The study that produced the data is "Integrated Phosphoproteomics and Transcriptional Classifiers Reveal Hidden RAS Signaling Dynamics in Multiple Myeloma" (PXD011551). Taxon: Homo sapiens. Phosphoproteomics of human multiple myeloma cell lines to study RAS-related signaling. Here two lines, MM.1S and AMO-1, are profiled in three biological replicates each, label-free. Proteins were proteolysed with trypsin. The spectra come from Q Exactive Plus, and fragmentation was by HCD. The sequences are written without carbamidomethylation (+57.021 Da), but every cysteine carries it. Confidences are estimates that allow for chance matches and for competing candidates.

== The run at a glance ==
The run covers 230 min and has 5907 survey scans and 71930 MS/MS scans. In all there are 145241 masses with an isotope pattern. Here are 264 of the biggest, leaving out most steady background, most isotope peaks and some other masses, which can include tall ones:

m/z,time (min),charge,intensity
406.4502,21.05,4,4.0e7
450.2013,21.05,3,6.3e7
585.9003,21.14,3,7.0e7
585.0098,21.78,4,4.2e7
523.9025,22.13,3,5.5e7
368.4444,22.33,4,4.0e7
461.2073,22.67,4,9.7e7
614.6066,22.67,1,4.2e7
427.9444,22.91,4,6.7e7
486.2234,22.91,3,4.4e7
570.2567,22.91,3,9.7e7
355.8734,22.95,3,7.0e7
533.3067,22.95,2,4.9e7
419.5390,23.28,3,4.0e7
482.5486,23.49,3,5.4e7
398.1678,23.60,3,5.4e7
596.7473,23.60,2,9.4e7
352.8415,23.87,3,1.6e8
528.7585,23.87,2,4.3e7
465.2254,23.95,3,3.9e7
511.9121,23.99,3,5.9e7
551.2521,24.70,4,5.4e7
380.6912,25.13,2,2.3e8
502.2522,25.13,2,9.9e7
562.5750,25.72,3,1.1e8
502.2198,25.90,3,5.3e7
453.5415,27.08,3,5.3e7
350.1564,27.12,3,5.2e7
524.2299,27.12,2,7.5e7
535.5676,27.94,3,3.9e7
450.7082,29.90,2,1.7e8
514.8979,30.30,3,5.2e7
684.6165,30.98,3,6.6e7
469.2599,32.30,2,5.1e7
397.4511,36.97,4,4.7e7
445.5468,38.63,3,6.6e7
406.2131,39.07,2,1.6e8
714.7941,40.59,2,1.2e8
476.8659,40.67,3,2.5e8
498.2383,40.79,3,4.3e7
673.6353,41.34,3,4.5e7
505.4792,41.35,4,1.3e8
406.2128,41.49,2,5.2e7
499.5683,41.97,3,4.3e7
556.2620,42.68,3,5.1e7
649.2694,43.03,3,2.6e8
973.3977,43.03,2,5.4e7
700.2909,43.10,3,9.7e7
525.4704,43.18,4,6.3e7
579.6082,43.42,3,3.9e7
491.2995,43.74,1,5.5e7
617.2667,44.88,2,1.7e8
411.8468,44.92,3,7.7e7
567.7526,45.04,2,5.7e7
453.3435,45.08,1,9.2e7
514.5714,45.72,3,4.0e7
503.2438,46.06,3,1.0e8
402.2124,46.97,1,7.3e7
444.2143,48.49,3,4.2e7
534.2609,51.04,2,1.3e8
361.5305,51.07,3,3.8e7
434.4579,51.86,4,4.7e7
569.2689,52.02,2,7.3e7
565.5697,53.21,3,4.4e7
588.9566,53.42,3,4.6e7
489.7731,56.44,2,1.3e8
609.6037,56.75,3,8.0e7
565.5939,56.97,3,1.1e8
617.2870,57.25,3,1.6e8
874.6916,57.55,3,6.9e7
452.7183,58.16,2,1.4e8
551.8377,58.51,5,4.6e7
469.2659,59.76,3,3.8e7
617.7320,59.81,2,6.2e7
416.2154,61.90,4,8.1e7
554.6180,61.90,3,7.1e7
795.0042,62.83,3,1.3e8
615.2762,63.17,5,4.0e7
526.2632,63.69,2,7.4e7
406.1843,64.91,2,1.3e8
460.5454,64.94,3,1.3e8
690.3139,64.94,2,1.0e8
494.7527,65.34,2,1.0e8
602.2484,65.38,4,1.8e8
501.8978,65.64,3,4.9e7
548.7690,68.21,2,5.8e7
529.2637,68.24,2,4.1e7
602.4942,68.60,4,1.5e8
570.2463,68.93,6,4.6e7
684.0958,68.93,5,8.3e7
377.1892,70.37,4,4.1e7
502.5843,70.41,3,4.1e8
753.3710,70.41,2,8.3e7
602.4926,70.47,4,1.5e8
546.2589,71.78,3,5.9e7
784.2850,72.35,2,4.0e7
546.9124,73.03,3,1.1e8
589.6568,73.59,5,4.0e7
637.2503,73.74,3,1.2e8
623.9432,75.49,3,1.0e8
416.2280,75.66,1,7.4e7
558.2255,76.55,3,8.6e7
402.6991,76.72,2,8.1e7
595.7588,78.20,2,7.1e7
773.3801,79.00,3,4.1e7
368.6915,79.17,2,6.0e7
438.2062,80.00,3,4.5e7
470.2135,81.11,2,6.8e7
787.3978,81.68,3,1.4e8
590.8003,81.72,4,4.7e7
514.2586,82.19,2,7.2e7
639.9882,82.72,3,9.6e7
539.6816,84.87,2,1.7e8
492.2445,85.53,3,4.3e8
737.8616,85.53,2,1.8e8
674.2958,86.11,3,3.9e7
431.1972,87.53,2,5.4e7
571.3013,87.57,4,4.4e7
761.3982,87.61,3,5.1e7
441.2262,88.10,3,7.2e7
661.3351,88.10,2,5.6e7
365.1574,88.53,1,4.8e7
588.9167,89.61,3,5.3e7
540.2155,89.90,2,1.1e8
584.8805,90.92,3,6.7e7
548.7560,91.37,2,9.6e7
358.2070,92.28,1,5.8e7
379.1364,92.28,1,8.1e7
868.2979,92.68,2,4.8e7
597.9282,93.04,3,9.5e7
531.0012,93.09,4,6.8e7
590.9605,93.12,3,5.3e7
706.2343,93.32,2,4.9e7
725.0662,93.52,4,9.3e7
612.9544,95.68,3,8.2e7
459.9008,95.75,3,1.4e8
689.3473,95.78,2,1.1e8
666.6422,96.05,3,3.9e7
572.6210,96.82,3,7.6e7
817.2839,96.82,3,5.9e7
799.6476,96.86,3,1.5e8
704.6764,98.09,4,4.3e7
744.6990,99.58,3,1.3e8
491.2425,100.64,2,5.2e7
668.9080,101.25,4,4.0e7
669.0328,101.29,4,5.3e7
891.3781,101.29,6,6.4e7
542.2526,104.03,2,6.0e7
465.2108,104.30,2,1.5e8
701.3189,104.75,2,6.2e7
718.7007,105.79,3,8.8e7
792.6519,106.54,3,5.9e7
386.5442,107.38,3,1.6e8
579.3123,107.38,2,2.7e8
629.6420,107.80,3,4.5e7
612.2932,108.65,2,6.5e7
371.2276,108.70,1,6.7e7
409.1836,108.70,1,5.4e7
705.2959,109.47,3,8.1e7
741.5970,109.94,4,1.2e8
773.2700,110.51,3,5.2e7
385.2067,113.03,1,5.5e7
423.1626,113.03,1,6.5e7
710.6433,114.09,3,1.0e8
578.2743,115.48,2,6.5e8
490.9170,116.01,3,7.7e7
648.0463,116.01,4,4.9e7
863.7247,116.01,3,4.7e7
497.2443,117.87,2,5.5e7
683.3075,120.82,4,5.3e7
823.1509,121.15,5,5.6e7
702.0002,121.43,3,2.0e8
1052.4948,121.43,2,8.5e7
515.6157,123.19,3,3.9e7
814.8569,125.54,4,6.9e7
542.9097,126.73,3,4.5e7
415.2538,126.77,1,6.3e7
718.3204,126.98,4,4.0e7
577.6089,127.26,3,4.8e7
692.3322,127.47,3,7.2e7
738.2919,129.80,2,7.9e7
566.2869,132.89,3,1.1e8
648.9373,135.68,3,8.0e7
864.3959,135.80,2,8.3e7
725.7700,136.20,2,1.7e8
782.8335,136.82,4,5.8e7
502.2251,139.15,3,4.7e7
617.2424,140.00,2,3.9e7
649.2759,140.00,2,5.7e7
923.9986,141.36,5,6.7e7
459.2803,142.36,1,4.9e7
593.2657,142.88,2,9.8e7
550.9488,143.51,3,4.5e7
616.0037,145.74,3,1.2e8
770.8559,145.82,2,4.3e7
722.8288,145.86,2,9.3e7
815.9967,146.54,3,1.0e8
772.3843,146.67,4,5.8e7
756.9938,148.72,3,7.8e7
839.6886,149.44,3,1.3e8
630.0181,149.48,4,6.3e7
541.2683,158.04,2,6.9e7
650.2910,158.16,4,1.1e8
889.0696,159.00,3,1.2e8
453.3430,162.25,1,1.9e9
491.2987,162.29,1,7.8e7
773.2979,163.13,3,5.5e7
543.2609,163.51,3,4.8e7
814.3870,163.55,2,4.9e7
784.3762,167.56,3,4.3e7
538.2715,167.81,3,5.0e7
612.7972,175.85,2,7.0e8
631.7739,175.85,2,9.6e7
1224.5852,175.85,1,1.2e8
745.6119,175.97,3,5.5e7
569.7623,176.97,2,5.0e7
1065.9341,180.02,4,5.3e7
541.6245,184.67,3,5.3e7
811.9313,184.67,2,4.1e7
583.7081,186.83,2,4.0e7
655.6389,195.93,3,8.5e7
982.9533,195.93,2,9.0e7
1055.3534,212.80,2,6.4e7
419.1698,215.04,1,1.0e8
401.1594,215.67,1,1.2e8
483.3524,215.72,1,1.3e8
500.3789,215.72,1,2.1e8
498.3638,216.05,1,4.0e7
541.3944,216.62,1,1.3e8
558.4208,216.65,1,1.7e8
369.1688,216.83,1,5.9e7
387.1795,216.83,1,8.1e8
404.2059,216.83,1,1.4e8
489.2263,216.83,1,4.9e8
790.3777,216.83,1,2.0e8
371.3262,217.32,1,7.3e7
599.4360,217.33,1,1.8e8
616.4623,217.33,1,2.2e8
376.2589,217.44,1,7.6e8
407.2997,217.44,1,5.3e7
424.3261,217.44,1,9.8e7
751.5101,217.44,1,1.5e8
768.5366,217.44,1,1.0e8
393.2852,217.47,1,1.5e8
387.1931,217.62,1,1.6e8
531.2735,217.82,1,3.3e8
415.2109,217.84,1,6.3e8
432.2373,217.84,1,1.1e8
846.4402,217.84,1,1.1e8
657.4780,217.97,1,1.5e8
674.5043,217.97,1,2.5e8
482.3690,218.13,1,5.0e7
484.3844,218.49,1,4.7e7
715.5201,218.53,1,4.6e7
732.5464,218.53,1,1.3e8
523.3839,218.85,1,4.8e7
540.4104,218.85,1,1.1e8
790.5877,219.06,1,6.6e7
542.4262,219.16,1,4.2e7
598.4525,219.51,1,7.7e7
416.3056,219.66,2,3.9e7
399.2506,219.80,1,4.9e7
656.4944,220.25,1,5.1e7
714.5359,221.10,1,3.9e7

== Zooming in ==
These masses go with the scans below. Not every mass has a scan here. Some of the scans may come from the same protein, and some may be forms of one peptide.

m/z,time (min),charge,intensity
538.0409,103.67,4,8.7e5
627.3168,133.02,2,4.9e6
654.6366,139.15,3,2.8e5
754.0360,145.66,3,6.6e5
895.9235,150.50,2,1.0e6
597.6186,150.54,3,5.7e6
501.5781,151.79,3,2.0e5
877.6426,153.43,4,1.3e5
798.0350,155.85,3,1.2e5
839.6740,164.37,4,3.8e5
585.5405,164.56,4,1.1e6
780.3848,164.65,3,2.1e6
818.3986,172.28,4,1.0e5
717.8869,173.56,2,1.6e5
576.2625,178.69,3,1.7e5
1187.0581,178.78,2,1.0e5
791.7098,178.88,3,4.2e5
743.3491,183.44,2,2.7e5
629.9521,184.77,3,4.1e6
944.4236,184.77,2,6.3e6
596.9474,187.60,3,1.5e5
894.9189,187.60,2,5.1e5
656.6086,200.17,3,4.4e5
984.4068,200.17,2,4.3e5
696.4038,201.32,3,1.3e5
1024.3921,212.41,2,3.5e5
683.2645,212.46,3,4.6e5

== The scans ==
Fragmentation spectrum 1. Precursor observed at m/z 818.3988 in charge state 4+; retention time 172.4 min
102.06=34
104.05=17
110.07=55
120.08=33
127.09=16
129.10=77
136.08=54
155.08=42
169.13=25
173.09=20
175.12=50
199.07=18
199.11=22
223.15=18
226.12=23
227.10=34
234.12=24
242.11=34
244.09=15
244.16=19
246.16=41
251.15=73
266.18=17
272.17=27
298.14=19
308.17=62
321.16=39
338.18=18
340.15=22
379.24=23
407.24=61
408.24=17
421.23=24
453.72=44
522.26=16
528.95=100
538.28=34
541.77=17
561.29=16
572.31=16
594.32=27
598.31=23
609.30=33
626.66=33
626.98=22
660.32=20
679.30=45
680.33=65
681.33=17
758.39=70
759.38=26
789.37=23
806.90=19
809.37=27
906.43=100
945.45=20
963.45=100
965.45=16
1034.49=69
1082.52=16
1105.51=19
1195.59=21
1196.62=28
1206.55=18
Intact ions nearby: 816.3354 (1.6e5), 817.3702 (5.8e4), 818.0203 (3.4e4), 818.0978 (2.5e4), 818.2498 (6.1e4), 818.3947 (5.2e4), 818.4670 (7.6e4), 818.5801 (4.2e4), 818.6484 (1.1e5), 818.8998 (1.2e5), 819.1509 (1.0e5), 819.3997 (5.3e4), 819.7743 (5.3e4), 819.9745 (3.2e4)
Proposed peptide: LHGVPS(ph)EGPAHIPPGSPPVSATAAGPEASFEAR [tentative, 60%] / LHGVPSEGPAHIPPGS(ph)PPVSATAAGPEASFEAR [speculative, 35%]
The peaks do not settle the modification site.
What each peak is (best match):
102.06 → imm(E)
110.07 → imm(H)
120.08 → imm(F)
127.09 → int. GP-CO
155.08 → int. GP
173.09 → int. AT
175.12 → y1
199.11 → int. PE-CO
223.15 → a2
226.12 → int. GPA
227.10 → int. PE
242.11 → int. PGS
246.16 → y2
251.15 → b2
308.17 → b3
379.24 → a4
407.24 → b4
453.72 → y8++
609.30 → y5
680.33 → y6
758.39 → b16-H3PO4++
759.38 → b8-H3PO4
809.37 → y7
906.43 → y8
963.45 → y9
1034.49 → y10

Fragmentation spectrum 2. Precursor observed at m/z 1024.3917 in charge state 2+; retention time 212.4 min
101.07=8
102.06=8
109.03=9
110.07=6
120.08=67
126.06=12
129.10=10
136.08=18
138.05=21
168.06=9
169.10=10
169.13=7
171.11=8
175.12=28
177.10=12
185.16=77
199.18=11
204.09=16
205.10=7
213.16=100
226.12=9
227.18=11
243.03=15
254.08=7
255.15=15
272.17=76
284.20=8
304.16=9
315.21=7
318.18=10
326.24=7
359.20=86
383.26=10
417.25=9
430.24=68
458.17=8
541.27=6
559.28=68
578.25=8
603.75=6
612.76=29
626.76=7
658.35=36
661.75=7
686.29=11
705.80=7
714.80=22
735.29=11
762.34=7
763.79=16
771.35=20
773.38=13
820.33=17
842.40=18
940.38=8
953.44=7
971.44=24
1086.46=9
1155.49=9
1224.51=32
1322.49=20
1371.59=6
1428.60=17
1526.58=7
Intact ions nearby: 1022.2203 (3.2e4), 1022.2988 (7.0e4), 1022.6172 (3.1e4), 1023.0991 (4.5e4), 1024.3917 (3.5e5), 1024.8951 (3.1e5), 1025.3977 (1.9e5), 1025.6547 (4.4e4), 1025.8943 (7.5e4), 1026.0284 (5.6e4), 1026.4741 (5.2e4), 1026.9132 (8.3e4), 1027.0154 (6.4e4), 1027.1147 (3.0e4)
Proposed peptide: VLLGFS(ph)S(ph)DES(ph)DVEASPR [good, 95%]
What each peak is:
102.06 → imm(E)
120.08 → imm(F)
171.11 → int. LG
175.12 → y1
177.10 → int. GF-CO
185.16 → a2
199.18 → int. LL-CO
205.10 → int. GF
213.16 → b2
227.18 → int. LL
255.15 → y2-NH3
272.17 → y2
284.20 → int. LLG
318.18 → int. LGF
326.24 → b3
359.20 → y3
383.26 → b4
430.24 → y4
541.27 → y5-H2O
559.28 → y5
658.35 → y6
773.38 → y7
842.40 → y8-H3PO4
940.38 → y8
971.44 → y9-H3PO4
1086.46 → y10-H3PO4

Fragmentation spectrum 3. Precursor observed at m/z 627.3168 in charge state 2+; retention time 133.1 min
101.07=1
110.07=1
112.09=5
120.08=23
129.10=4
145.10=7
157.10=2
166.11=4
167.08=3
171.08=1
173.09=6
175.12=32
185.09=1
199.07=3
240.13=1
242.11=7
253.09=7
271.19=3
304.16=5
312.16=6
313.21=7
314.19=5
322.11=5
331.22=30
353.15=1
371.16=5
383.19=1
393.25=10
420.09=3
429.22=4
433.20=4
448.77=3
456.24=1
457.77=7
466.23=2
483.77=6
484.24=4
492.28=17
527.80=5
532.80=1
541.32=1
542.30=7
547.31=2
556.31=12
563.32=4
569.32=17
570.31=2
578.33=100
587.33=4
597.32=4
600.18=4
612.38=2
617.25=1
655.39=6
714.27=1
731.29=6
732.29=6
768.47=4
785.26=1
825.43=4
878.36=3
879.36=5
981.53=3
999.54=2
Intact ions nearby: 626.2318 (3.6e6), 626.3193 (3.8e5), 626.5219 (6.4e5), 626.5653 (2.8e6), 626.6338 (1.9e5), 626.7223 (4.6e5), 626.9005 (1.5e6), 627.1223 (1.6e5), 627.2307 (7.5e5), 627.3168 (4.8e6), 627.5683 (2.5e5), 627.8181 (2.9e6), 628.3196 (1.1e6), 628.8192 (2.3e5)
Proposed peptide: TAS(ph)ELLLDRR [firm, 99%]
What each peak is:
112.09 → imm(R-NH3)
145.10 → a2
173.09 → b2
175.12 → y1
242.11 → b3-H3PO4
313.21 → y2-H2O
314.19 → y2-NH3
331.22 → y2
371.16 → b4-H3PO4
393.25 → y6++
429.22 → y3-NH3
448.77 → y7-H2O++
457.77 → y7++
484.24 → b5-H3PO4
492.28 → y8-H3PO4++
527.80 → y9-H3PO4++
541.32 → y4-H2O
542.30 → y4-NH3
578.33 → precursor-H3PO4++
597.32 → b6-H3PO4
655.39 → y5-NH3
768.47 → y6-NH3
825.43 → b8-H3PO4
981.53 → b9-H3PO4

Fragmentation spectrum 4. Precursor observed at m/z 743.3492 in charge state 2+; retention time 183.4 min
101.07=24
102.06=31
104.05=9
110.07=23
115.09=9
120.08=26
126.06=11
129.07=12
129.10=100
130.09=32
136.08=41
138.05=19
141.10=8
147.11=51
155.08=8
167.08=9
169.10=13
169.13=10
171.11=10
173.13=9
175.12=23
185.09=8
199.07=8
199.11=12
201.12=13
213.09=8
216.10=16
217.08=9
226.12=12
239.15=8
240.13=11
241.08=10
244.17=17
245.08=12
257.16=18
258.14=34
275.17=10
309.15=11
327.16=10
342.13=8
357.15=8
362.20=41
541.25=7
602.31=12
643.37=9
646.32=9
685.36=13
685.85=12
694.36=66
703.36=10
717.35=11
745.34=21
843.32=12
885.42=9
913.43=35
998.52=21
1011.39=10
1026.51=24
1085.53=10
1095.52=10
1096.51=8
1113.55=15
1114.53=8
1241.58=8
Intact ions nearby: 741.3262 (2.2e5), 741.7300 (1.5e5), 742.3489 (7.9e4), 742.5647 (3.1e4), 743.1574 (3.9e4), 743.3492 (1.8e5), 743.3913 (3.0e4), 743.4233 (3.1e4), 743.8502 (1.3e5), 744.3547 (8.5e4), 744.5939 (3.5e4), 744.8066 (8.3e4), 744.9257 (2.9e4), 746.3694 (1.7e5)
Proposed peptide: (pyro)-QGS(ph)FRGFPALSQK [firm, 99%]
What each peak is:
101.07 → imm(Q)
120.08 → imm(F)
129.10 → y1-H2O
130.09 → y1-NH3
147.11 → y1
257.16 → y2-H2O
258.14 → y2-NH3
275.17 → y2
362.20 → y3
541.25 → b5-H3PO4
643.37 → y6
694.36 → precursor-H3PO4++
745.34 → b7-H3PO4
843.32 → b7
913.43 → b9-H3PO4
1011.39 → b9
1026.51 → b10-H3PO4
1113.55 → b11-H3PO4
1241.58 → b12-H3PO4

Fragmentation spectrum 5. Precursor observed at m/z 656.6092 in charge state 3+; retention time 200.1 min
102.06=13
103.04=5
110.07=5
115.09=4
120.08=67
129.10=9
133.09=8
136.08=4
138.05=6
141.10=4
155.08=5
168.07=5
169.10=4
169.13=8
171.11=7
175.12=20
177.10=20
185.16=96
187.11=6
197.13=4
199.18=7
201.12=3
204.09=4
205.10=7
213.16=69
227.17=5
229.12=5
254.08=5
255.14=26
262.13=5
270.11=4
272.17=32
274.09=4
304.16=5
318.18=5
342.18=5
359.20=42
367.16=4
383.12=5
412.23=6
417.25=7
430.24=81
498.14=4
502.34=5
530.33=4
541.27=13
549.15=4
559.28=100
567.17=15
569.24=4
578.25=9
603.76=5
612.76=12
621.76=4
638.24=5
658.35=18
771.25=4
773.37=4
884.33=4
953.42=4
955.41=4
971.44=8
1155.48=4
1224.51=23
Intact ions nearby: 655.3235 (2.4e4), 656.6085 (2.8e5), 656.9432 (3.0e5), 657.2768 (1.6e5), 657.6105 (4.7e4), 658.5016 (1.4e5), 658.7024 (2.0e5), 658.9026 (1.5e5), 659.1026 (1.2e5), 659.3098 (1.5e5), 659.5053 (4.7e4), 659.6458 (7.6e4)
Compared with scan 2, this peptide measures about 79.96 Da lighter. Recurring here: that scan's b2, y1, y2, y3, y4, y5, y6 and y7.
Proposed peptide: VLLGFS(ph)SDES(ph)DVEASPR [tentative, 60%] / VLLGFSS(ph)DES(ph)DVEASPR [speculative, 30%] / VLLGFS(ph)S(ph)DESDVEASPR [speculative, 10%]
The peaks do not settle the modification site.
What each peak is (best match):
102.06 → imm(E)
120.08 → imm(F)
171.11 → int. LG
175.12 → y1
177.10 → int. GF-CO
185.16 → a2
199.18 → int. LL-CO
201.12 → int. VE-CO
205.10 → int. GF
213.16 → b2
227.17 → int. LL
229.12 → int. VE
255.14 → y2-NH3
272.17 → y2
318.18 → int. LGF
342.18 → y3-NH3
359.20 → y3
412.23 → y4-H2O
430.24 → y4
502.34 → a5
530.33 → b5
541.27 → y5-H2O
559.28 → y5
658.35 → y6
773.37 → y7
971.44 → y9-H3PO4

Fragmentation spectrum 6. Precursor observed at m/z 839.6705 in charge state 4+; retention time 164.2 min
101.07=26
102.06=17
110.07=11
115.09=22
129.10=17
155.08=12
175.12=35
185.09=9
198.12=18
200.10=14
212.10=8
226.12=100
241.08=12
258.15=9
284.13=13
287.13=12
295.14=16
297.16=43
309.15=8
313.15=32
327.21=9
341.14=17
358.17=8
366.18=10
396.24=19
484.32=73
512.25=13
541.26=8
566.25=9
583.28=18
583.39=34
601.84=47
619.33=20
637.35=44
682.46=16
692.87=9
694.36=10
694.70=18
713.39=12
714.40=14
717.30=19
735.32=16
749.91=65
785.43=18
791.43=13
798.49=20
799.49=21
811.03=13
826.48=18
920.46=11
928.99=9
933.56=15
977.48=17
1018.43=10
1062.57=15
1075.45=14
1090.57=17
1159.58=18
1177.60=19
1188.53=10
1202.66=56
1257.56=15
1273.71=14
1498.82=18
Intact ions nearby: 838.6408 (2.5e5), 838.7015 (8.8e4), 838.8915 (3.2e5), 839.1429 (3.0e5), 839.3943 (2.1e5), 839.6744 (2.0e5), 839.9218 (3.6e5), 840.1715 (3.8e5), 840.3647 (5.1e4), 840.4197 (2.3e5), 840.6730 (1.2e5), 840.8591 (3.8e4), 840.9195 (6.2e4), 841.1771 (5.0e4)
Proposed peptide: RVAS(ph)GPSPGEGISPQSAQAPQAPGDNHVVPVLR [fair, 75%] / RVASGPS(ph)PGEGISPQSAQAPQAPGDNHVVPVLR [speculative, 25%]
The peaks do not settle the modification site.
What each peak is (best match):
101.07 → imm(Q)
102.06 → imm(E)
110.07 → imm(H)
155.08 → int. GP
175.12 → y1
185.09 → int. PS
198.12 → int. PQ-CO
200.10 → int. AQ
226.12 → int. PQ
258.15 → int. GIS
284.13 → int. PGE
287.13 → int. QSA
295.14 → int. SPQ-H2O
297.16 → int. QAP
313.15 → int. SPQ
327.21 → b3
341.14 → int. PGEG
358.17 → int. SAQA
396.24 → b4-H3PO4
484.32 → y4
512.25 → int. PQSAQ
541.26 → int. PGEGIS
566.25 → int. PQAPGD
583.28 → int. PQSAQA
583.39 → y5
601.84 → y11++
619.33 → y18+++
637.35 → y12++
682.46 → y6
692.87 → y13-NH3++
694.36 → y20+++
694.70 → y20+++ M+1
717.30 → b7-H2O
735.32 → b7
749.91 → y14++
785.43 → y15++
791.43 → b9-H3PO4
920.46 → b10-H3PO4
933.56 → y8
977.48 → b11-H3PO4
1018.43 → b10
1075.45 → b11
1090.57 → b12-H3PO4
1177.60 → b13-H3PO4
1188.53 → b12
1202.66 → y11
1257.56 → b13-H2O
1273.71 → y12
1498.82 → y14

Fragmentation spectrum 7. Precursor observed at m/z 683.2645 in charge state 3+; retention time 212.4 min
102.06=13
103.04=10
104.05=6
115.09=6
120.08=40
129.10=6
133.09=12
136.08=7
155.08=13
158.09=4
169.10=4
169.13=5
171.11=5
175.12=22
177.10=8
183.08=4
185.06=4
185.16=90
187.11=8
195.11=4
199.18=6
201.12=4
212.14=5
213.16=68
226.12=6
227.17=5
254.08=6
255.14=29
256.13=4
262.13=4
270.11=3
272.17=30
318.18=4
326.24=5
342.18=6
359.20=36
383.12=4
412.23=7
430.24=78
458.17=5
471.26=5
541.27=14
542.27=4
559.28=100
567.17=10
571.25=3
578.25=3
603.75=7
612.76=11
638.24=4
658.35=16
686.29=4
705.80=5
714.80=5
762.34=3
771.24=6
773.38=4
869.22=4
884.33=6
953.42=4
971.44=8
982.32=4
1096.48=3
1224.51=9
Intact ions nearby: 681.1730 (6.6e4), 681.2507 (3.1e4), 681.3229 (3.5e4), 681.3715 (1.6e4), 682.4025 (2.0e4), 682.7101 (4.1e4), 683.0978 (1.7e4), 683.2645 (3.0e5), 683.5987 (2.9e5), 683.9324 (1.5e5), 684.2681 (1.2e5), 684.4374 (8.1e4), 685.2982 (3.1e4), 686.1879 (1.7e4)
Same neutral mass as scan 2, in a different charge state and at about the same time. Shared peaks include scan 2's b3, y1, y2, y3, y4, y5, y6 and y7.
Proposed peptide: VLLGFS(ph)S(ph)DES(ph)DVEASPR [good, 95%]
What each peak is:
102.06 → imm(E)
120.08 → imm(F)
158.09 → y1-NH3
171.11 → int. LG
175.12 → y1
185.16 → a2
199.18 → int. LL-CO
213.16 → b2
227.17 → int. LL
255.14 → y2-NH3
256.13 → int. ASP
272.17 → y2
318.18 → int. LGF
326.24 → b3
342.18 → y3-NH3
359.20 → y3
412.23 → y4-H2O
430.24 → y4
541.27 → y5-H2O
559.28 → y5
658.35 → y6
773.38 → y7
971.44 → y9-H3PO4

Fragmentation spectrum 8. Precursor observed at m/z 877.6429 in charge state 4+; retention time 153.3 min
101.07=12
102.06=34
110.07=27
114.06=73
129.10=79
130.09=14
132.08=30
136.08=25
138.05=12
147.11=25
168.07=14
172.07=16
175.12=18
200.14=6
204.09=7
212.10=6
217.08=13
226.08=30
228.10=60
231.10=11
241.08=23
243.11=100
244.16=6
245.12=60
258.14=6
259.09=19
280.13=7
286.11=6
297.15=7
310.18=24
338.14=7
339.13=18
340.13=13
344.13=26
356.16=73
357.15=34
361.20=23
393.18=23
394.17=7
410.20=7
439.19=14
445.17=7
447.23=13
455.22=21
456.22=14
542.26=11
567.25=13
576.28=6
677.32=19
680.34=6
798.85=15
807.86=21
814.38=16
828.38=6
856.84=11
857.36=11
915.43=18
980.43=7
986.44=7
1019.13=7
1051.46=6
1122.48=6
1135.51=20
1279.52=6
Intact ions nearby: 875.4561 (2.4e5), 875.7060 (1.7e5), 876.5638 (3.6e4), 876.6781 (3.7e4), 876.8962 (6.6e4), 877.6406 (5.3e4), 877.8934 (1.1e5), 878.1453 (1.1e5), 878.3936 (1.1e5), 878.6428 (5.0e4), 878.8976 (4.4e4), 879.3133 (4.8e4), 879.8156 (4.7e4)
Proposed peptide: (ac)-ANQVNGNAVQLKEEEEPMDTSS(ph)VTHTEHYK [fair, 75%] / (ac)-ANQVNGNAVQLKEEEEPMDTS(ph)SVTHTEHYK [speculative, 5%] / (ac)-ANQVNGNAVQLKEEEEPMDT(ph)SSVTHTEHYK [speculative, 5%]
The peaks do not settle the modification site.
What each peak is (best match):
101.07 → imm(Q)
102.06 → imm(E)
110.07 → imm(H)
114.06 → b1
129.10 → y1-H2O
130.09 → y1-NH3
136.08 → imm(Y)
147.11 → y1
228.10 → b2
243.11 → int. GNA
280.13 → y4-NH3++
286.11 → int. NGN
310.18 → y2
338.14 → b3-H2O
339.13 → b3-NH3
344.13 → int. PMD
356.16 → b3
357.15 → int. NGNA
445.17 → int. PMDT
447.23 → y3
455.22 → b4
456.22 → int. NQVN
542.26 → y9-H3PO4++
576.28 → y4
677.32 → y5
807.86 → y14-H3PO4++
814.38 → y6
856.84 → y14++
915.43 → y7
980.43 → y25+++
1051.46 → y27+++

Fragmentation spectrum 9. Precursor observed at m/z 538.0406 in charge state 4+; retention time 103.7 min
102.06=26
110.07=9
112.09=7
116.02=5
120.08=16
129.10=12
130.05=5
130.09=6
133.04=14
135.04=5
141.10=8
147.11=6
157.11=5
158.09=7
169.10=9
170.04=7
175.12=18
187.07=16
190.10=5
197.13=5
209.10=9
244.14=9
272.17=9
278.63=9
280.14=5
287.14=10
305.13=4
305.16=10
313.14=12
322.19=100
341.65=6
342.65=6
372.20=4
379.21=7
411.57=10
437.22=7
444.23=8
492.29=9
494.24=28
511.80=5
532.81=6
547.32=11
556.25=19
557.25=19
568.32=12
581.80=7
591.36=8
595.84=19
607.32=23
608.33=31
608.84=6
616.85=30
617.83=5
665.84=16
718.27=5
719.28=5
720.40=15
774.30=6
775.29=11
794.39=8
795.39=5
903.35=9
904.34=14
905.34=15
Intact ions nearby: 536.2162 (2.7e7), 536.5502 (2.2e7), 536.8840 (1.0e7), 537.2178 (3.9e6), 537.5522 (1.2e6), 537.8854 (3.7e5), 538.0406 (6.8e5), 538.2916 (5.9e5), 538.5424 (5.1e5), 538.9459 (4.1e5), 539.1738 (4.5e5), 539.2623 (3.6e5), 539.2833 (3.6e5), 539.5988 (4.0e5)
Proposed peptide: IVAHAVEVPAVQSPRRS(ph)PR [tentative, 60%] / IVAHAVEVPAVQS(ph)PRRSPR [speculative, 30%]
The peaks do not settle the modification site.
What each peak is (best match):
102.06 → imm(E)
110.07 → imm(H)
112.09 → imm(R-NH3)
157.11 → y1-H2O
158.09 → y1-NH3
175.12 → y1
272.17 → y2
280.14 → int. AHA
379.21 → int. VAHA
437.22 → int. HAVE
444.23 → y11+++
492.29 → b5
532.81 → y9-H3PO4++
568.32 → y10-H3PO4++
581.80 → y9++
591.36 → b6
616.85 → y11-H3PO4++
665.84 → y11++
720.40 → b7

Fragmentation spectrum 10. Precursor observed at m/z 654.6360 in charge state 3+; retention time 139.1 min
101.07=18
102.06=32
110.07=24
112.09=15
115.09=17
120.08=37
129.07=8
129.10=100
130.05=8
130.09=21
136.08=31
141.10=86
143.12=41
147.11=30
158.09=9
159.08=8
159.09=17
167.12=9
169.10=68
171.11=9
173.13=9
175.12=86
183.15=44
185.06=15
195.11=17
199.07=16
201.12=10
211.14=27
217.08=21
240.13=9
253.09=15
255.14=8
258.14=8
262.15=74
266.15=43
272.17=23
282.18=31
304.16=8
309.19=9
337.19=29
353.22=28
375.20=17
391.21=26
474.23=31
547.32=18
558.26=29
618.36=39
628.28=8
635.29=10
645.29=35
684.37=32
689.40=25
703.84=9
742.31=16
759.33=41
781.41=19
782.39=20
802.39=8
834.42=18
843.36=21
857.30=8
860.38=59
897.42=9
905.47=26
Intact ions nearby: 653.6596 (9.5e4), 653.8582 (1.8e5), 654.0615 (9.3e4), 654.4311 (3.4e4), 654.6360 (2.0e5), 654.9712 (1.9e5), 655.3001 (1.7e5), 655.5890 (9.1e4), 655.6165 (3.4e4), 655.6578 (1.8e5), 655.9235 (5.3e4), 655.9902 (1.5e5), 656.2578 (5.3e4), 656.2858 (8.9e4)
Proposed peptide: APPAPLAASEVTNSNS(ph)AER [good, 90%] / APPAPLAASEVTNS(ph)NSAER [speculative, 10%]
The peaks do not settle the modification site.
What each peak is (best match):
102.06 → imm(E)
112.09 → imm(R-NH3)
141.10 → a2
158.09 → y1-NH3
169.10 → b2
175.12 → y1
266.15 → b3
282.18 → int. APL
304.16 → y2
309.19 → a4
337.19 → b4
353.22 → int. APLA
375.20 → y3
547.32 → b6
558.26 → y5-H3PO4
618.36 → b7
645.29 → y6-H3PO4
689.40 → b8
759.33 → y7-H3PO4
857.30 → y7
860.38 → y8-H3PO4
897.42 → y17++
905.47 → b10

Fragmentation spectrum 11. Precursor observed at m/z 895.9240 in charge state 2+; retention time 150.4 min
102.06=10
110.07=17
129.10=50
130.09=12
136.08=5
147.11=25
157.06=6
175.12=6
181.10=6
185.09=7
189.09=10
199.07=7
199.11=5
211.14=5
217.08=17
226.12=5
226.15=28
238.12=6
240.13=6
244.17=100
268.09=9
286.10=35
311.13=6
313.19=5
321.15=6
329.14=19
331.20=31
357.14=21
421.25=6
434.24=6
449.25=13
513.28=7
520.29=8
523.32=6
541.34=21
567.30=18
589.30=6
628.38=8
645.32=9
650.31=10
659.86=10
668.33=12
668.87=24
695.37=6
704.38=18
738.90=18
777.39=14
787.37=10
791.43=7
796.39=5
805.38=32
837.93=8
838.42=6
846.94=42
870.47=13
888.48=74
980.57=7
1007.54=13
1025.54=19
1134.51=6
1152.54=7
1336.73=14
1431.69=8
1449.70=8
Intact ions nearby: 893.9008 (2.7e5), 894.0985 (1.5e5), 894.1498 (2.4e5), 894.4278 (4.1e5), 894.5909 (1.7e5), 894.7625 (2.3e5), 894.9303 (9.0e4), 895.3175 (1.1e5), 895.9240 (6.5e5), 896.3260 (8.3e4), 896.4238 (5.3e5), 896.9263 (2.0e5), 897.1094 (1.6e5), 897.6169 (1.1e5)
Proposed peptide: SES(ph)APTLHPYSPLSPK [firm, 99%]
What each peak is:
102.06 → imm(E)
110.07 → imm(H)
129.10 → y1-H2O
130.09 → y1-NH3
136.08 → imm(Y)
147.11 → y1
181.10 → int. PT-H2O
185.09 → int. SP
189.09 → a2
199.07 → b2-H2O
199.11 → int. PT
211.14 → int. PL
217.08 → b2
226.15 → y2-H2O
244.17 → y2
286.10 → b3-H3PO4
313.19 → y3-H2O
331.20 → y3
357.14 → b4-H3PO4
449.25 → int. PTLH
513.28 → y9++
523.32 → y5-H2O
541.34 → y5
645.32 → int. PYSPLS
659.86 → y12-H2O++
668.33 → b7-H3PO4
668.87 → y12++
704.38 → y13++
738.90 → y14-H3PO4++
791.43 → y7
805.38 → b8-H3PO4
846.94 → precursor-H3PO4++
870.47 → y8-H2O
888.48 → y8
1007.54 → y9-H2O
1025.54 → y9
1152.54 → b11-H3PO4
1336.73 → y12
1449.70 → b14-H3PO4

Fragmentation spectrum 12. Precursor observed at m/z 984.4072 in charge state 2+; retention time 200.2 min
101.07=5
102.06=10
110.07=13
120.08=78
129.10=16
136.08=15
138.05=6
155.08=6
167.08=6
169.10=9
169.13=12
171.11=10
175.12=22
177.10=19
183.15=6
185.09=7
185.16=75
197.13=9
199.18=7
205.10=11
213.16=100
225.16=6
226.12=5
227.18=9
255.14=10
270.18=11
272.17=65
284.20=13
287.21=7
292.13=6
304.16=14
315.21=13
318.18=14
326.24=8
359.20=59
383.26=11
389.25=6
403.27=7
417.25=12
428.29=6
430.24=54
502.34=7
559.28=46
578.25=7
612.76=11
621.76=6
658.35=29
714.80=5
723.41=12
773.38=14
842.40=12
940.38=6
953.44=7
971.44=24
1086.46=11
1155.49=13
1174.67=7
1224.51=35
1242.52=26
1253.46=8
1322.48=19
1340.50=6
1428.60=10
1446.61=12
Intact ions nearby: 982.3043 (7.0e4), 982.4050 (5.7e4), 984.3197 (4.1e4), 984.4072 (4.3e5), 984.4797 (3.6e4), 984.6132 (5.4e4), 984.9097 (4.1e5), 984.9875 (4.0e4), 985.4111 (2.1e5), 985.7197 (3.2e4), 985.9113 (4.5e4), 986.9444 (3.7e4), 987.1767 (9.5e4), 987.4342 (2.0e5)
Relative to scan 2, the neutral mass is about 79.97 Da lighter. Recurring here: scan 2's y1, y2, y3, y4, y5, y6, y7 and y8.
Proposed peptide: VLLGFSS(ph)DES(ph)DVEASPR [fair, 80%] / VLLGFS(ph)SDES(ph)DVEASPR [speculative, 20%]
The peaks do not settle the modification site.
What each peak is (best match):
102.06 → imm(E)
120.08 → imm(F)
167.08 → int. SP-H2O
171.11 → int. LG
175.12 → y1
177.10 → int. GF-CO
185.09 → int. SP
185.16 → a2
199.18 → int. LL-CO
205.10 → int. GF
213.16 → b2
227.18 → int. LL
255.14 → y2-NH3
272.17 → y2
284.20 → int. LLG
292.13 → int. GFS
318.18 → int. LGF
326.24 → b3
359.20 → y3
383.26 → b4
430.24 → y4
559.28 → y5
658.35 → y6
773.38 → y7
842.40 → y8-H3PO4
940.38 → y8
971.44 → y9-H3PO4
1086.46 → y10-H3PO4
1253.46 → y11-H3PO4
1340.50 → y12-H3PO4

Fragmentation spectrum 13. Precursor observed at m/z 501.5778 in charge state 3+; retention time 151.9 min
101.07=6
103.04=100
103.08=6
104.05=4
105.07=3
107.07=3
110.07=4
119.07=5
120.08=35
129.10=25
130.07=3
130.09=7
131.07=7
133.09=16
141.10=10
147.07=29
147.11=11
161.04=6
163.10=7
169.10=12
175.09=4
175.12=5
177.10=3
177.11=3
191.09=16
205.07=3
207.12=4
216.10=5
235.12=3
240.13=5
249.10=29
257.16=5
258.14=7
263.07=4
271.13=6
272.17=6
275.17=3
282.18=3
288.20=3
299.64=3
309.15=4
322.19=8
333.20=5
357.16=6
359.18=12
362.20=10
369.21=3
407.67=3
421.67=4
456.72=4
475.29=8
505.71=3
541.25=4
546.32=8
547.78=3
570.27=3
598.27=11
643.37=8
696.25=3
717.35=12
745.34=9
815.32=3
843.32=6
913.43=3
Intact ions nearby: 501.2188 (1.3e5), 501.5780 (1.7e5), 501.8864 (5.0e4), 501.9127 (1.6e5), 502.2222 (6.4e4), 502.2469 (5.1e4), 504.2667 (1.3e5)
Against scan 4, the neutral mass is about 17.03 Da heavier. The peaks in common include that scan's y1, y2, y3 and y6.
Proposed peptide: QGS(ph)FRGFPALSQK [firm, 99%]
What each peak is:
101.07 → a1
120.08 → imm(F)
129.10 → y1-H2O
130.09 → y1-NH3
147.11 → y1
257.16 → y2-H2O
258.14 → y2-NH3
275.17 → y2
282.18 → int. PAL
322.19 → y6++
362.20 → y3
369.21 → int. PALS
421.67 → b7-H2O++
475.29 → y4
505.71 → b9-H2O++
546.32 → y5
643.37 → y6
696.25 → b6-NH3
843.32 → b7-NH3

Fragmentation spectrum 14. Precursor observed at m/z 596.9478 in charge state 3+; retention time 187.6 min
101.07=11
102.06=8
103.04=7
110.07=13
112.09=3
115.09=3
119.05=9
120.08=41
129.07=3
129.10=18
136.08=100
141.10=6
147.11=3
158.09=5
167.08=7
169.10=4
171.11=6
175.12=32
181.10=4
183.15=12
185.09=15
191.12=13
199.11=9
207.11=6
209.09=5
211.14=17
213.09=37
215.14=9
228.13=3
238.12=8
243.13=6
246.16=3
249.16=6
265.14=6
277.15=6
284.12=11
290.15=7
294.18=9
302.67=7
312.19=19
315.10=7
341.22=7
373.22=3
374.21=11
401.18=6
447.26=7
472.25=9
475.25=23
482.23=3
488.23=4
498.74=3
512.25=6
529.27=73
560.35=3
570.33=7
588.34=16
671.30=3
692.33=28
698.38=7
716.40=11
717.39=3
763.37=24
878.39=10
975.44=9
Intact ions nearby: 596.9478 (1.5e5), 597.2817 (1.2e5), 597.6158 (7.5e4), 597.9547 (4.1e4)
Proposed peptide: TPLYLQPDAYGS(ph)LDR [firm, 99%]
What each peak is:
101.07 → imm(Q)
112.09 → imm(R-NH3)
136.08 → imm(Y)
158.09 → y1-NH3
171.11 → a2
175.12 → y1
181.10 → b2-H2O
183.15 → int. PL-CO
185.09 → int. PD-CO
199.11 → b2
211.14 → int. PL
213.09 → int. PD
249.16 → int. LY-CO
265.14 → y5-H3PO4++
277.15 → int. LY
284.12 → int. PDA
290.15 → y2
294.18 → b3-H2O
312.19 → b3
374.21 → int. PLY
447.26 → a4
472.25 → y4-H3PO4
475.25 → b4
488.23 → y9-H3PO4++
529.27 → y5-H3PO4
560.35 → a5
570.33 → b5-H2O
588.34 → b5
692.33 → y6-H3PO4
698.38 → b6-H2O
716.40 → b6
763.37 → y7-H3PO4
878.39 → y8-H3PO4
975.44 → y9-H3PO4

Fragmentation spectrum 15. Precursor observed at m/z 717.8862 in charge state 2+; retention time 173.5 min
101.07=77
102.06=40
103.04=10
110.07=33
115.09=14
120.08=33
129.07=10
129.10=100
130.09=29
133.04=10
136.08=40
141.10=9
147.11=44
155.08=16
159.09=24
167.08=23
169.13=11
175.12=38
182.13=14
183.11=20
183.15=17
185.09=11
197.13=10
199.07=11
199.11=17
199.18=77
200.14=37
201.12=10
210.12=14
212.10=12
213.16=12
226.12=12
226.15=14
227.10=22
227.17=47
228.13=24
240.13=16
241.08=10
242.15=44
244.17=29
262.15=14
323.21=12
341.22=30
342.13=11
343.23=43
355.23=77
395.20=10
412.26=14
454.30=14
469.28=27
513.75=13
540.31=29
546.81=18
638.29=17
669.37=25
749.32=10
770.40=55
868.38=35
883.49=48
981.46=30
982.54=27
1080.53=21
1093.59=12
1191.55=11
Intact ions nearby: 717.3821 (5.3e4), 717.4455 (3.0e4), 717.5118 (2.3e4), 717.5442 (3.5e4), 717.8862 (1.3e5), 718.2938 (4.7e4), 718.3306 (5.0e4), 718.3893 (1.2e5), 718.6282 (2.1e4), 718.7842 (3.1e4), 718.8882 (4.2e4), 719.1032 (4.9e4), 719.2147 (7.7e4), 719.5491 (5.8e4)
Proposed peptide: ILQVLTEAGS(ph)PVK [firm, 99%]
What each peak is:
101.07 → imm(Q)
102.06 → imm(E)
129.10 → y1-H2O
130.09 → y1-NH3
147.11 → y1
199.18 → a2
227.17 → b2
341.22 → int. LQV
343.23 → y3
355.23 → b3
412.26 → y4-H3PO4
454.30 → b4
469.28 → y5-H3PO4
540.31 → y6-H3PO4
638.29 → y6
749.32 → y7-H2O
770.40 → y8-H3PO4
868.38 → y8
883.49 → y9-H3PO4
981.46 → y9
1080.53 → y10
1191.55 → y11-NH3

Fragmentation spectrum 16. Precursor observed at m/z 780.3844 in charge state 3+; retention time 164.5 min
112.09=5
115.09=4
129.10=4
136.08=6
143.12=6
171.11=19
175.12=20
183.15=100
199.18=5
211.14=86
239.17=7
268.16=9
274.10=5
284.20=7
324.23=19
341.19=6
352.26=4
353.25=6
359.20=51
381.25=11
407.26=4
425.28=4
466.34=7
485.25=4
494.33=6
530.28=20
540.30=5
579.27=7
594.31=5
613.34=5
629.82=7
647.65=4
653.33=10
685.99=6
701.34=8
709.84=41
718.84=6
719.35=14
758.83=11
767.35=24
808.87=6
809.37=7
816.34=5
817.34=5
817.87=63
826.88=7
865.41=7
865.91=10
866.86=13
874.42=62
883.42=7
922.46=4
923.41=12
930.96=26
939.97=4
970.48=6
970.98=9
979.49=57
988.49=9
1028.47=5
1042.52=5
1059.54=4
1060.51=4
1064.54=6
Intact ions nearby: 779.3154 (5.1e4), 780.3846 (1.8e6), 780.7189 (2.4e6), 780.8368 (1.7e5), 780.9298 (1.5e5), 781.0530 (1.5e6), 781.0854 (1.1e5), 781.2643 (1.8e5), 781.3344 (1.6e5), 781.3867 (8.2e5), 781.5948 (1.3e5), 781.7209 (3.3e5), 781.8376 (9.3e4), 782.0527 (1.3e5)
Proposed peptide: LGLPLLTDCAQPSRPHGS(ph)PSR [firm, 98%]
What each peak is:
112.09 → imm(R-NH3)
143.12 → a2
171.11 → b2
175.12 → y1
183.15 → int. LP-CO
211.14 → int. LP
268.16 → int. GLP
284.20 → b3
324.23 → int. LPL
341.19 → y3-H2O
353.25 → a4
359.20 → y3
381.25 → b4
425.28 → int. PLLT
466.34 → a5
485.25 → y5-H3PO4
494.33 → b5
530.28 → y10-H3PO4++
540.30 → int. PLLTD
579.27 → y10++
594.31 → y11-H3PO4++
629.82 → y12-H3PO4++
685.99 → y18+++
709.84 → y13-H3PO4++
719.35 → y7-H3PO4
758.83 → y13++
767.35 → y14-H3PO4++
816.34 → y14++
817.34 → y7
817.87 → y15-H3PO4++
866.86 → y15++
874.42 → y16-H3PO4++
923.41 → y16++
930.96 → y17-H3PO4++
979.49 → y18-H3PO4++
1028.47 → y18++
1059.54 → y10-H3PO4
1064.54 → y20-H3PO4++

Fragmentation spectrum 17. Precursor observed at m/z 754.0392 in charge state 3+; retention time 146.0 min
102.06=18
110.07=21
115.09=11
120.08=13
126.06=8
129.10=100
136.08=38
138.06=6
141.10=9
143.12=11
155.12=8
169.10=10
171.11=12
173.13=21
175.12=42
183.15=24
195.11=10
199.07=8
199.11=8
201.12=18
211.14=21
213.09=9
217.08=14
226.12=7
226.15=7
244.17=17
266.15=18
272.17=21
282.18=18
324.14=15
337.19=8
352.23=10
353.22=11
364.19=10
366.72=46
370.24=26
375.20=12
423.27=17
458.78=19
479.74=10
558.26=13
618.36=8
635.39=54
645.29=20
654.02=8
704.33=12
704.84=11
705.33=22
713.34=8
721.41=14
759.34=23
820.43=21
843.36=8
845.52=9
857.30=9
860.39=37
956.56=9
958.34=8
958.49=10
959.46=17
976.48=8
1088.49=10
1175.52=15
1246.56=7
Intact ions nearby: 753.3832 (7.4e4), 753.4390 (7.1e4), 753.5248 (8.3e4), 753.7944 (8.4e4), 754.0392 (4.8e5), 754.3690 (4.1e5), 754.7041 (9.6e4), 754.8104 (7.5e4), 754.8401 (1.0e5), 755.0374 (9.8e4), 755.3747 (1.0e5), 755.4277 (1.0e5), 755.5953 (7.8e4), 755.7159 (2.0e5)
Compared with scan 10, this peptide measures about 298.21 Da heavier. Shared peaks include scan 10's y1 and y3. Shifted by that mass: that scan's b4 to 635.39 (b7 here), b6 to 845.52 (b9 here).
Proposed peptide: GLKAPPAPLAASEVTNSNS(ph)AER [good, 95%] / GLKAPPAPLAASEVTNS(ph)NSAER [speculative, 5%]
The peaks do not settle the modification site.
What each peak is (best match):
102.06 → imm(E)
141.10 → b3-H2O++
143.12 → a2
169.10 → int. AP
171.11 → b2
173.13 → int. VT-CO
175.12 → y1
183.15 → int. PL-CO
195.11 → int. PP
199.07 → int. SE-H2O
201.12 → int. VT
211.14 → int. PL
217.08 → int. SE
266.15 → int. APP
282.18 → b3-NH3
337.19 → int. APPA
352.23 → b4-H2O
353.22 → b4-NH3
366.72 → b8++
370.24 → b4
375.20 → y3
423.27 → b9++
458.78 → b10++
558.26 → y5-H3PO4
618.36 → b7-NH3
635.39 → b7
645.29 → y6-H3PO4
759.34 → y7-H3PO4
845.52 → b9
860.39 → y8-H3PO4
959.46 → y9-H3PO4
1088.49 → y10-H3PO4
1175.52 → y11-H3PO4
1246.56 → y12-H3PO4

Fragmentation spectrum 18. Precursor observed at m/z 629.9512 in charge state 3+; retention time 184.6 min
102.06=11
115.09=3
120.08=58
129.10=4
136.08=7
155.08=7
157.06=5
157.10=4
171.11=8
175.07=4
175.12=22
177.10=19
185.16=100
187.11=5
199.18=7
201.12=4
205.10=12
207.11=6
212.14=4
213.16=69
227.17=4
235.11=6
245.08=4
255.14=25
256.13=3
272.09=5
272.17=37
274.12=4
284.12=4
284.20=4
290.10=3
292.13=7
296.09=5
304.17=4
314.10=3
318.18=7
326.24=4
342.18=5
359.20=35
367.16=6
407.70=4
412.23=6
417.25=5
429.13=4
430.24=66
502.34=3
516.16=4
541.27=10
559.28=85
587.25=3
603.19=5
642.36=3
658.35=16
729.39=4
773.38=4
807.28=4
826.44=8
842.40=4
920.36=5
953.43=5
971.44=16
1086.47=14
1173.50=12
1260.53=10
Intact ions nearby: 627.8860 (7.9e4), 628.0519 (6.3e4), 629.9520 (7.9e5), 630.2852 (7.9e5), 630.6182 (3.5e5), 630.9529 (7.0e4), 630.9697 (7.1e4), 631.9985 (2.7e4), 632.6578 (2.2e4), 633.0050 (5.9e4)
Compared with scan 2, this peptide measures about 159.94 Da lighter. The peaks in common include that scan's b3, y1, y2, y3, y4, y5, y6 and y7.
Proposed peptide: VLLGFSSDES(ph)DVEASPR [firm, 98%]
What each peak is:
102.06 → imm(E)
120.08 → imm(F)
157.06 → int. SS-H2O
171.11 → int. LG
175.07 → int. SS
175.12 → y1
177.10 → int. GF-CO
185.16 → a2
199.18 → int. LL-CO
205.10 → int. GF
207.11 → y4-NH3++
213.16 → b2
227.17 → int. LL
235.11 → int. FS
245.08 → int. DE
255.14 → y2-NH3
272.09 → int. SSD-H2O
272.17 → y2
274.12 → int. GFS-H2O
284.20 → int. LLG
290.10 → int. SSD
292.13 → int. GFS
318.18 → int. LGF
326.24 → b3
342.18 → y3-NH3
359.20 → y3
412.23 → y4-H2O
430.24 → y4
541.27 → y5-H2O
559.28 → y5
587.25 → y11-H3PO4++
658.35 → y6
773.38 → y7
842.40 → y8-H3PO4
971.44 → y9-H3PO4
1086.47 → y10-H3PO4
1173.50 → y11-H3PO4
1260.53 → y12-H3PO4

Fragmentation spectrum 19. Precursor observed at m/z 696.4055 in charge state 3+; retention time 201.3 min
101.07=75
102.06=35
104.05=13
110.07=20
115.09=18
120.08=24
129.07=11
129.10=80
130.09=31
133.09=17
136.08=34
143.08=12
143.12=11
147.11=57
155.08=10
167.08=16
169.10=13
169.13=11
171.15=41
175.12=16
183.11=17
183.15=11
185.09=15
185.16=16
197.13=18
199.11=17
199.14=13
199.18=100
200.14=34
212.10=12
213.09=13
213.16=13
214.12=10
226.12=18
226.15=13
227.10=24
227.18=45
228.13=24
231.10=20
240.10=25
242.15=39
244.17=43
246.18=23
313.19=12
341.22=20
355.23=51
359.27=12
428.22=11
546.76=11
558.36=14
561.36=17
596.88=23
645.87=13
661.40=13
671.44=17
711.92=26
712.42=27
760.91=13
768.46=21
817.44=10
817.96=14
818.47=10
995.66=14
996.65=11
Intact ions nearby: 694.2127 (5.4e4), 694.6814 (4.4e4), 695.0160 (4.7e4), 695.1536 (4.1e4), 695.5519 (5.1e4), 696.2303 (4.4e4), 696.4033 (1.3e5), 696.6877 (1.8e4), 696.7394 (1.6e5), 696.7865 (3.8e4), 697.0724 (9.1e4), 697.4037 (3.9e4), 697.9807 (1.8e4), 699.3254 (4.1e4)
Against scan 15, this peptide measures about 652.44 Da heavier. Recurring here: scan 15's b2, b3 and y1. Shifted by that mass: that scan's y3 to 995.66 (y9 here).
Proposed peptide: ILQVLTEAGS(ph)PVKLAQLVK [good, 90%]
What each peak is:
101.07 → imm(Q)
102.06 → imm(E)
129.10 → y1-H2O
130.09 → y1-NH3
147.11 → y1
199.18 → a2
227.18 → b2
244.17 → y4++
246.18 → y2
313.19 → int. LAQ
341.22 → int. LQV
355.23 → b3
359.27 → y3
558.36 → y5
561.36 → y11-H3PO4++
596.88 → y12-H3PO4++
645.87 → y12++
661.40 → y13-H3PO4++
671.44 → y6
711.92 → y14-H3PO4++
712.42 → y14-H3PO4++ M+1
760.91 → y14++
768.46 → y15-H3PO4++
817.44 → y15++
995.66 → y9

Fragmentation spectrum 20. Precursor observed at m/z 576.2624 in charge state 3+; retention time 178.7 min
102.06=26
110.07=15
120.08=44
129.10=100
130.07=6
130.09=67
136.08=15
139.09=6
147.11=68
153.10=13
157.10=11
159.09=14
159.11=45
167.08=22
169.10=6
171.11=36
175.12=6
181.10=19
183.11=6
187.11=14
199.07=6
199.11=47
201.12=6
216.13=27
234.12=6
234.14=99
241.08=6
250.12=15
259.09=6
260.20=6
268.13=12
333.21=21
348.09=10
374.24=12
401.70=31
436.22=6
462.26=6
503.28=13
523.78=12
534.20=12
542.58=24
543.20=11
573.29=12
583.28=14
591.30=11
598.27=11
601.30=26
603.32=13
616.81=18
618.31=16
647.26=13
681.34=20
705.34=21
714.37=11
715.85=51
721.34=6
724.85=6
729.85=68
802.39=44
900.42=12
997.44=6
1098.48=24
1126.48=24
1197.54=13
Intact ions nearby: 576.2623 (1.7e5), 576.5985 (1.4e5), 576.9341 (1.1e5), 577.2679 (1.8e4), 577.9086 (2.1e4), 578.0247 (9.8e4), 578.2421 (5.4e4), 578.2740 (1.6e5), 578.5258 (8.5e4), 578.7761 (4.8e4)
Proposed peptide: TPS(ph)EADRWLEEVSK [fair, 80%] / T(ph)PSEADRWLEEVSK [speculative, 15%]
The peaks do not settle the modification site.
What each peak is (best match):
102.06 → imm(E)
129.10 → y1-H2O
130.09 → y1-NH3
147.11 → y1
159.09 → imm(W)
159.11 → int. VS-CO
169.10 → int. VS-H2O
171.11 → a2
181.10 → b2-H2O
187.11 → int. VS
199.11 → b2
216.13 → y2-H2O
234.14 → y2
241.08 → int. EE-H2O
259.09 → int. EE
268.13 → b3-H3PO4
333.21 → y3
348.09 → b3-H2O
462.26 → y4
523.78 → y8++
542.58 → y13+++
573.29 → y5-H2O
591.30 → y5
616.81 → y10++
681.34 → y11++
715.85 → y12-H3PO4++

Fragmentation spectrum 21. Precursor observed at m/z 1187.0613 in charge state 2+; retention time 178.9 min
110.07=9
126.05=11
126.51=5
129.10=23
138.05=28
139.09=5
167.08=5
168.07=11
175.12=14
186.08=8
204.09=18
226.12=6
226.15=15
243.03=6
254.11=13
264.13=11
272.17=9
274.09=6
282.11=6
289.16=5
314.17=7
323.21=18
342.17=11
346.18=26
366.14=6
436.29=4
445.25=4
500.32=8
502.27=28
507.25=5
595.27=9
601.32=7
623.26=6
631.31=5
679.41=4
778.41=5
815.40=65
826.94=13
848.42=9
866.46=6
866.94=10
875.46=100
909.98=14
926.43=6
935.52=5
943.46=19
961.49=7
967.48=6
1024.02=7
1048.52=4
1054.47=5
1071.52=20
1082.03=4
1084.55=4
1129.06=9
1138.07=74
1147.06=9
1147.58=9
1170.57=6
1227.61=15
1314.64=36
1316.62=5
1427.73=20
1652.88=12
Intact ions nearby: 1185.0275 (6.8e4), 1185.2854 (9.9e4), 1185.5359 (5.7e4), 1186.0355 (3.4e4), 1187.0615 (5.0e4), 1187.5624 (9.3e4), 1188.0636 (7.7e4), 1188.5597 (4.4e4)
Proposed peptide: (ac)-ADLDS(ph)PPKLSGVQQPSEGVGGGR [firm, 99%]
What each peak is:
175.12 → y1
226.12 → int. QP
226.15 → int. PK
289.16 → y3
314.17 → a3
323.21 → int. PPK
342.17 → b3
346.18 → y4
436.29 → int. PPKL
445.25 → y5
502.27 → y6
623.26 → b6-H3PO4
631.31 → y7
778.41 → y16++
815.40 → y9
826.94 → y17++
848.42 → b8-H3PO4
866.46 → y18-H2O++
866.94 → y18-NH3++
875.46 → y18++
909.98 → y19-H3PO4++
926.43 → y10-NH3
943.46 → y10
961.49 → b9-H3PO4
1024.02 → y21-H3PO4++
1048.52 → b10-H3PO4
1071.52 → y11
1138.07 → precursor-H3PO4++
1227.61 → y13
1314.64 → y14
1427.73 → y15
1652.88 → y17

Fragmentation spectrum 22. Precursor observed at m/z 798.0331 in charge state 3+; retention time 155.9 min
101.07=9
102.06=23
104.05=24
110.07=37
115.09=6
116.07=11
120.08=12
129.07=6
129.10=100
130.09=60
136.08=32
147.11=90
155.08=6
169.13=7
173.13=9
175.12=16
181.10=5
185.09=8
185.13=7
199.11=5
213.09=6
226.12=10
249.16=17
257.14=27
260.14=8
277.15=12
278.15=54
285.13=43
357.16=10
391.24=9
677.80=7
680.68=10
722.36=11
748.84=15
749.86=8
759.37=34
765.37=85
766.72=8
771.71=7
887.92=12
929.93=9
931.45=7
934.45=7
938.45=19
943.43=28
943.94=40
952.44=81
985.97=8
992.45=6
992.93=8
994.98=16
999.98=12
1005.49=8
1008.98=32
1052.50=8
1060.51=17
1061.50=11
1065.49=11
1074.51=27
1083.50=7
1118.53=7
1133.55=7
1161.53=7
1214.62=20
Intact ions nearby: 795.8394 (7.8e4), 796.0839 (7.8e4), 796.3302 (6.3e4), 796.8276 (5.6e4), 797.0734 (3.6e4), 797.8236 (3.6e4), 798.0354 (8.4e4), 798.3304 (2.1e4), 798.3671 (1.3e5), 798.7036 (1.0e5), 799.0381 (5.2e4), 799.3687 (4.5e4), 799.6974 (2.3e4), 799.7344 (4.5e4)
Proposed peptide: EGS(ph)FRVTTATEQAEREEIMK [speculative, 35%] / EGSFRVT(ph)TATEQAEREEIMK [speculative, 25%] / EGSFRVTT(ph)ATEQAEREEIMK [speculative, 15%] / EGSFRVTTAT(ph)EQAEREEIMK [speculative, 10%]
The peaks do not settle the modification site.
What each peak is (best match):
101.07 → imm(Q)
102.06 → a1
104.05 → imm(M)
120.08 → imm(F)
129.10 → y1-H2O
130.09 → y1-NH3
147.11 → y1
260.14 → y2-H2O
278.15 → y2
391.24 → y3
759.37 → b7-H3PO4
765.37 → precursor-H3PO4+++
887.92 → b16-H3PO4++
931.45 → b9-H3PO4
934.45 → y7
952.44 → b17-H3PO4++
992.93 → b17-NH3++
1005.49 → y8
1008.98 → b18-H3PO4++
1074.51 → b19-H3PO4++
1133.55 → y9
1161.53 → b11-H3PO4

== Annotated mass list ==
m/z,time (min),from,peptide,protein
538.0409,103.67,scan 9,IVAHAVEVPAVQSPRRS(ph)PR (site uncertain),CDCA5
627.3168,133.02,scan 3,TAS(ph)ELLLDRR,PIEZO1
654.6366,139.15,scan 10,APPAPLAASEVTNSNS(ph)AER (site uncertain),LEMD3
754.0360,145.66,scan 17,GLKAPPAPLAASEVTNSNS(ph)AER (site uncertain),LEMD3
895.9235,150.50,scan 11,SES(ph)APTLHPYSPLSPK,PPP1R13L
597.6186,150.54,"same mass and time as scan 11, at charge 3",SES(ph)APTLHPYSPLSPK,PPP1R13L
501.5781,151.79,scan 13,QGS(ph)FRGFPALSQK,NUMB (or a close relative)
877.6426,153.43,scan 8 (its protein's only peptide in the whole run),(ac)-ANQVNGNAVQLKEEEEPMDTSS(ph)VTHTEHYK (site uncertain),HNRNPR (rests on one peptide)
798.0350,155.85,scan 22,EGS(ph)FRVTTATEQAEREEIMK (site uncertain),NUMB
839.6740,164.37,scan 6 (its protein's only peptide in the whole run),RVAS(ph)GPSPGEGISPQSAQAPQAPGDNHVVPVLR (site uncertain),MVP (rests on one peptide)
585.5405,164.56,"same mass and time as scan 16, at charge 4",LGLPLLTDCAQPSRPHGS(ph)PSR,ELL
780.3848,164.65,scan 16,LGLPLLTDCAQPSRPHGS(ph)PSR,ELL
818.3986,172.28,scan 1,LHGVPS(ph)EGPAHIPPGSPPVSATAAGPEASFEAR (site uncertain),ZBP1
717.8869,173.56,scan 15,ILQVLTEAGS(ph)PVK,ZBP1
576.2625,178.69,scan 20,TPS(ph)EADRWLEEVSK (site uncertain),NUMB
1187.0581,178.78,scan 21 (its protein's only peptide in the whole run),(ac)-ADLDS(ph)PPKLSGVQQPSEGVGGGR,COG4 (rests on one peptide)
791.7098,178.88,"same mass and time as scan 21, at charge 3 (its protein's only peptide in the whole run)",(ac)-ADLDS(ph)PPKLSGVQQPSEGVGGGR,COG4 (rests on one peptide)
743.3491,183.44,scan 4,(pyro)-QGS(ph)FRGFPALSQK,NUMB (or a close relative)
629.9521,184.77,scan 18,VLLGFSSDES(ph)DVEASPR,LEMD3
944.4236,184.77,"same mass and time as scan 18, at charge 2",VLLGFSSDES(ph)DVEASPR,LEMD3
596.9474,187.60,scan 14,TPLYLQPDAYGS(ph)LDR,PPP1R13L
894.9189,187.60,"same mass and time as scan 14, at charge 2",TPLYLQPDAYGS(ph)LDR,PPP1R13L
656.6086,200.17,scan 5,VLLGFS(ph)SDES(ph)DVEASPR (site uncertain),LEMD3
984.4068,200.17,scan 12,VLLGFSS(ph)DES(ph)DVEASPR (site uncertain),LEMD3
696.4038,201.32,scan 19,ILQVLTEAGS(ph)PVKLAQLVK,ZBP1
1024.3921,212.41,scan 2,VLLGFS(ph)S(ph)DES(ph)DVEASPR,LEMD3
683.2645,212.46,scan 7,VLLGFS(ph)S(ph)DES(ph)DVEASPR,LEMD3

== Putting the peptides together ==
- Scans 1, 15 and 19: 3 peptides of Z-DNA-binding protein 1 (ZBP1, Q9H171). These scans cover residues 18-36 and 274-306 of its 429 residues.
- Scans 2, 5, 7, 10, 12, 17 and 18: 3 peptides of Inner nuclear membrane protein Man1 (LEMD3, Q9Y2U8). These scans cover residues 135-151 and 169-190 of its 911 residues.
- Scans 4, 13, 20 and 22: 3 peptides of Protein numb homolog (NUMB, P49757). These scans cover residues 192-211, 274-286 and 436-449 of its 651 residues. 1 of the peptides could also come from a close relative.
- Scans 11 and 14: 2 peptides of RelA-associated inhibitor (PPP1R13L, Q8WUF5). These scans cover residues 100-115 and 123-137 of its 828 residues.